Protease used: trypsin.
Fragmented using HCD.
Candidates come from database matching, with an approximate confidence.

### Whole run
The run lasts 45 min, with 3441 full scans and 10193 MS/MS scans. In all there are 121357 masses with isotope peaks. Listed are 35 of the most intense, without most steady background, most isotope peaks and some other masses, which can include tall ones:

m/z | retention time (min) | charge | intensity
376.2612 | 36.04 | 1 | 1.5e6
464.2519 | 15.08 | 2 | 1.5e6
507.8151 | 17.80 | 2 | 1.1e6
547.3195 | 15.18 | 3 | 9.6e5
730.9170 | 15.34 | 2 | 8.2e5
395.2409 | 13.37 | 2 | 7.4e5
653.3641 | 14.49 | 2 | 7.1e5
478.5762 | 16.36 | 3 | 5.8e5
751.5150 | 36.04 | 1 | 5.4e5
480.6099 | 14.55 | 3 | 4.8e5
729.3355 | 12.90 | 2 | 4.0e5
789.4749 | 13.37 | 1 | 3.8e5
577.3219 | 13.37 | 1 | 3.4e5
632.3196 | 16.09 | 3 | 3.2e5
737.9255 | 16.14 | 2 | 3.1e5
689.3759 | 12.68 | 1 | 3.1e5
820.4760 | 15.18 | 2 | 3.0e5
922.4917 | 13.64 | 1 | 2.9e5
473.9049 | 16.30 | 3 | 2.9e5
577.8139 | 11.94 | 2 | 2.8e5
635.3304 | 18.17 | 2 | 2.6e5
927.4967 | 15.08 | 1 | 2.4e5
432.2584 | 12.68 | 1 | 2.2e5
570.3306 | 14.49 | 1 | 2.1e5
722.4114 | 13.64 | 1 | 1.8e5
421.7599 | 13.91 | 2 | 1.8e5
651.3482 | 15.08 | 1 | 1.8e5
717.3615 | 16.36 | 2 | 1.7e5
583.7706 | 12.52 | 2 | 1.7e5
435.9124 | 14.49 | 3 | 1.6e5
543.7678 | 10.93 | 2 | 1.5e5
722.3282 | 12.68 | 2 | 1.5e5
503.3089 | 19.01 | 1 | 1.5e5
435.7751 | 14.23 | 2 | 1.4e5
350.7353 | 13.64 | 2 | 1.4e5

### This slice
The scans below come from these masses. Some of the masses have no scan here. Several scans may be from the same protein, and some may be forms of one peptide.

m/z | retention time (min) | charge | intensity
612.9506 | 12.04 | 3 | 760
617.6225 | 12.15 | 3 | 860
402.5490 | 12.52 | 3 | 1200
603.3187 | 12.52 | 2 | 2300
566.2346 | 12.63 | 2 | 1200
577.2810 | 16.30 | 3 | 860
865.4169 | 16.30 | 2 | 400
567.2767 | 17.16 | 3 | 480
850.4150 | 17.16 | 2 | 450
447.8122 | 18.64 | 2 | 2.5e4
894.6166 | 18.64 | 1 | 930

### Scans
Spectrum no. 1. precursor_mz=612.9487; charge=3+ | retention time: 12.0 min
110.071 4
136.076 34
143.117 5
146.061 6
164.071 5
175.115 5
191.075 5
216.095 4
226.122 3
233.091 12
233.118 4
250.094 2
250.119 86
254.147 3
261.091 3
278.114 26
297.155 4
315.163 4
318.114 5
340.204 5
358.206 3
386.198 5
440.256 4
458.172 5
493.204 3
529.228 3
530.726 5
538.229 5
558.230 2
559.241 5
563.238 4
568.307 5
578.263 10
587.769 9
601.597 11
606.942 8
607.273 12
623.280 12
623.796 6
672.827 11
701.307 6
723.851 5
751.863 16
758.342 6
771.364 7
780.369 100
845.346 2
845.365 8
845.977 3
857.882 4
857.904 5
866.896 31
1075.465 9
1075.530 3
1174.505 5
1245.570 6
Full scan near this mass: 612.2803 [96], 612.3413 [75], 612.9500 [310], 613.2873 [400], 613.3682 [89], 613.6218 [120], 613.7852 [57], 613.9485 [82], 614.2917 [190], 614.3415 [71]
Ranking: {"NYGGTVAVTESGHTC[+57.0215]QR": "near certain"}
Fragment annotation: 110.071 H immonium, 136.076 Y immonium, 250.119 a2, 261.091 b2-NH3, 278.114 b2, 318.114 b3-NH3, 493.204 b5, 529.228 y9-H2O^2, 538.229 y9^2, 587.769 y10^2, 606.942 parent-H2O^3, 607.273 parent-NH3^3, 623.280 y11^2, 672.827 y12^2, 701.307 y5, 751.863 y14^2, 758.342 y6, 771.364 y15-H2O^2, 780.369 y15^2, 845.365 y7, 1075.465 y9, 1174.505 y10, 1245.570 y11

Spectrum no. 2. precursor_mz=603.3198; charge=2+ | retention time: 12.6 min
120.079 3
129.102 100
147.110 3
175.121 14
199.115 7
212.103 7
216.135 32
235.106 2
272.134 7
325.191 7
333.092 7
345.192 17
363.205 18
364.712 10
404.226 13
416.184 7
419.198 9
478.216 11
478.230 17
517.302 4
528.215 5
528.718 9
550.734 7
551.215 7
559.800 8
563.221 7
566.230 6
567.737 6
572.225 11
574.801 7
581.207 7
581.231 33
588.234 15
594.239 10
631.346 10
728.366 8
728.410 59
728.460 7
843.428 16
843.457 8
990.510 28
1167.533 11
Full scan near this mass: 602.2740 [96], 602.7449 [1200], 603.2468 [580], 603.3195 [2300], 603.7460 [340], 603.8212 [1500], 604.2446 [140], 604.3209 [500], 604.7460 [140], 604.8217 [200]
Ranking: {"SKFDPNLTQR": "near certain"}
Fragment annotation: 120.079 F immonium, 175.121 y1, 212.103 int(PN), 216.135 b2, 345.192 b3-H2O, 363.205 b3, 364.712 y6^2, 404.226 y3, 478.230 b4, 517.302 y4, 559.800 y9^2, 631.346 y5, 728.410 y6, 843.428 y7, 990.510 y8

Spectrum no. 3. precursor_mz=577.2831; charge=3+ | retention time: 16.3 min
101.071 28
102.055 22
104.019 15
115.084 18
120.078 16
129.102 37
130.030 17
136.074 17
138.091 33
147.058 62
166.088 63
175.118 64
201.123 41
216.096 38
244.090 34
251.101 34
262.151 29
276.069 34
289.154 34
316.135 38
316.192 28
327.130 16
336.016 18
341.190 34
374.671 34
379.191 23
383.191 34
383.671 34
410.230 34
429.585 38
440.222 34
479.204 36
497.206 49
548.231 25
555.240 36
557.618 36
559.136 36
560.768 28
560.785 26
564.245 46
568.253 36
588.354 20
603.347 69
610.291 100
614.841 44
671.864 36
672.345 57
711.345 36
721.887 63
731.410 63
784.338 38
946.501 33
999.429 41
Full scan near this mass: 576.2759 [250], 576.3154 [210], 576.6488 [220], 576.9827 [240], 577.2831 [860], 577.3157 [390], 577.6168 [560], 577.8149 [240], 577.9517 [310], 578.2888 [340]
Ranking: {"VM[+15.9949]SYIC[+71.0371]SQQDILSR": "very likely"}
Fragment annotation: 101.071 Q immonium, 136.074 Y immonium, 175.118 y1, 262.151 y2, 316.135 b3-H2O, 497.206 b4, 603.347 y5, 610.291 b5, 731.410 y6, 784.338 b6, 946.501 y8, 999.429 b8

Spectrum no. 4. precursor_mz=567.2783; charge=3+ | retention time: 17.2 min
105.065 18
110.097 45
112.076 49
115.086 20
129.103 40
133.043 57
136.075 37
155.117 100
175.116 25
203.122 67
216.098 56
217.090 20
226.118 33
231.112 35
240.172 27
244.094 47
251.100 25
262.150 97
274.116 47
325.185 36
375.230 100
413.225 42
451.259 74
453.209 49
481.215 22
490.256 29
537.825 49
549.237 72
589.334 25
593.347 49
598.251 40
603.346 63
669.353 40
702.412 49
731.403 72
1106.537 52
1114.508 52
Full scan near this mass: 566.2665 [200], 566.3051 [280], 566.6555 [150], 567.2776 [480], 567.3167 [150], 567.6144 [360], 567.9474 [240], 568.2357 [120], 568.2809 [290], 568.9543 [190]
Relative to scan 3, the neutral mass is about 30.01 Da lighter. Recurring here: that scan's y1, y2, y5 and y6.
Ranking: {"VMSYIC[+57.0215]SQQDILSR": "near certain"}
Fragment annotation: 133.043 C(cam) immonium, 136.075 Y immonium, 175.116 y1, 203.122 a2, 231.112 b2, 262.150 y2, 375.230 y3, 481.215 b4, 603.346 y5, 731.403 y6, 1106.537 y9

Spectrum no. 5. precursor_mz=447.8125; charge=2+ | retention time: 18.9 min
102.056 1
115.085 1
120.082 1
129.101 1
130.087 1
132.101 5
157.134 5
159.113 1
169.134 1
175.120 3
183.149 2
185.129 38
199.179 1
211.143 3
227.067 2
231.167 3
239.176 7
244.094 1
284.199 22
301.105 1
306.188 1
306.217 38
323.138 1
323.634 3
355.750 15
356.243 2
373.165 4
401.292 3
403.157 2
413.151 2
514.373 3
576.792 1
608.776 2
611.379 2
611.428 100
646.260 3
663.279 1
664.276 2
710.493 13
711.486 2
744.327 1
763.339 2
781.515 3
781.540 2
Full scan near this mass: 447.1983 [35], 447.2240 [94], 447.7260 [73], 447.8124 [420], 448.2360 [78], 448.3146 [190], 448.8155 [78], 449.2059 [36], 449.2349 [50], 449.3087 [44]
Ranking: {"LAVPIILR": "near certain"}
Fragment annotation: 157.134 a2, 175.120 y1, 185.129 b2, 284.199 b3, 306.217 y5^2, 355.750 y6^2, 401.292 y3, 514.373 y4, 611.428 y5, 710.493 y6, 781.540 y7

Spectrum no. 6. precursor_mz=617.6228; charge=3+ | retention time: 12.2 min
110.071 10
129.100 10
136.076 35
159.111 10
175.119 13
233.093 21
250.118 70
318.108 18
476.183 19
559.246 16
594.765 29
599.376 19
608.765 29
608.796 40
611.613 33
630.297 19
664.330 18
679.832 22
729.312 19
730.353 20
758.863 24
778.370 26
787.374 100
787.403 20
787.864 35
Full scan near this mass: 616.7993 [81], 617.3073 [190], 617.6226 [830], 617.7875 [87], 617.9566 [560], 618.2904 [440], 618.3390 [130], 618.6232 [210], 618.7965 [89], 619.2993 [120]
Ranking: {"NYGGTVAVTE[+14.0157]SGHTC[+57.0215]QR": "long shot"}
Fragment annotation: 110.071 H immonium, 136.076 Y immonium, 175.119 y1, 250.118 a2, 318.108 b3-NH3, 476.183 b5-NH3, 611.613 parent-H2O^3, 630.297 y11^2, 679.832 y12^2, 730.353 y13^2, 758.863 y14^2, 778.370 y15-H2O^2, 787.374 y15^2

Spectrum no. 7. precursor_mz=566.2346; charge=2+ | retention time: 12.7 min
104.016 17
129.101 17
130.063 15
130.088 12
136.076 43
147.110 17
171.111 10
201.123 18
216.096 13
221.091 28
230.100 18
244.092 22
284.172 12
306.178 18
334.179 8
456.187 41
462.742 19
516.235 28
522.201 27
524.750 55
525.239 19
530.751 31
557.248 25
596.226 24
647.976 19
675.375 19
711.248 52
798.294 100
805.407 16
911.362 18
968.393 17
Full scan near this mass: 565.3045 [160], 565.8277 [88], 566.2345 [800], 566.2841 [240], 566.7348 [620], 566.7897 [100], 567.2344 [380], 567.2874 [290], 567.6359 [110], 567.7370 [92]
Ranking: {"YGLSDC[+57.0215]C[+57.0215]SR[+14.0157]": "likely", "YGLSD[+14.0157]C[+57.0215]C[+57.0215]SR": "long shot"}
Same sequence; the site is what is uncertain.
Fragment annotation, taking the likeliest candidate: 136.076 Y immonium, 171.111 int(GL), 201.123 int(LS), 221.091 b2, 306.178 a3, 334.179 b3, 456.187 y7^2, 596.226 y4, 711.248 y5, 798.294 y6, 911.362 y7, 968.393 y8

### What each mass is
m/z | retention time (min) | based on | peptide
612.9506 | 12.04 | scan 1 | NYGGTVAVTESGHTC[+57.0215]QR
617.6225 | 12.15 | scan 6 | NYGGTVAVTE[+14.0157]SGHTC[+57.0215]QR (only a guess)
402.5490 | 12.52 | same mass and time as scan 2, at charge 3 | SKFDPNLTQR
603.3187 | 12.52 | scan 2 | SKFDPNLTQR
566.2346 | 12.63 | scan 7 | YGLSDC[+57.0215]C[+57.0215]SR[+14.0157] (site uncertain)
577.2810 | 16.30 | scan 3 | VM[+15.9949]SYIC[+71.0371]SQQDILSR
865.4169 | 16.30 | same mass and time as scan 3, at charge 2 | VM[+15.9949]SYIC[+71.0371]SQQDILSR
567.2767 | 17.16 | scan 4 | VMSYIC[+57.0215]SQQDILSR
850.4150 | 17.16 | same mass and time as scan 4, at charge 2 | VMSYIC[+57.0215]SQQDILSR
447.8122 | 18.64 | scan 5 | LAVPIILR
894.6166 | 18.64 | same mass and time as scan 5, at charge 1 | LAVPIILR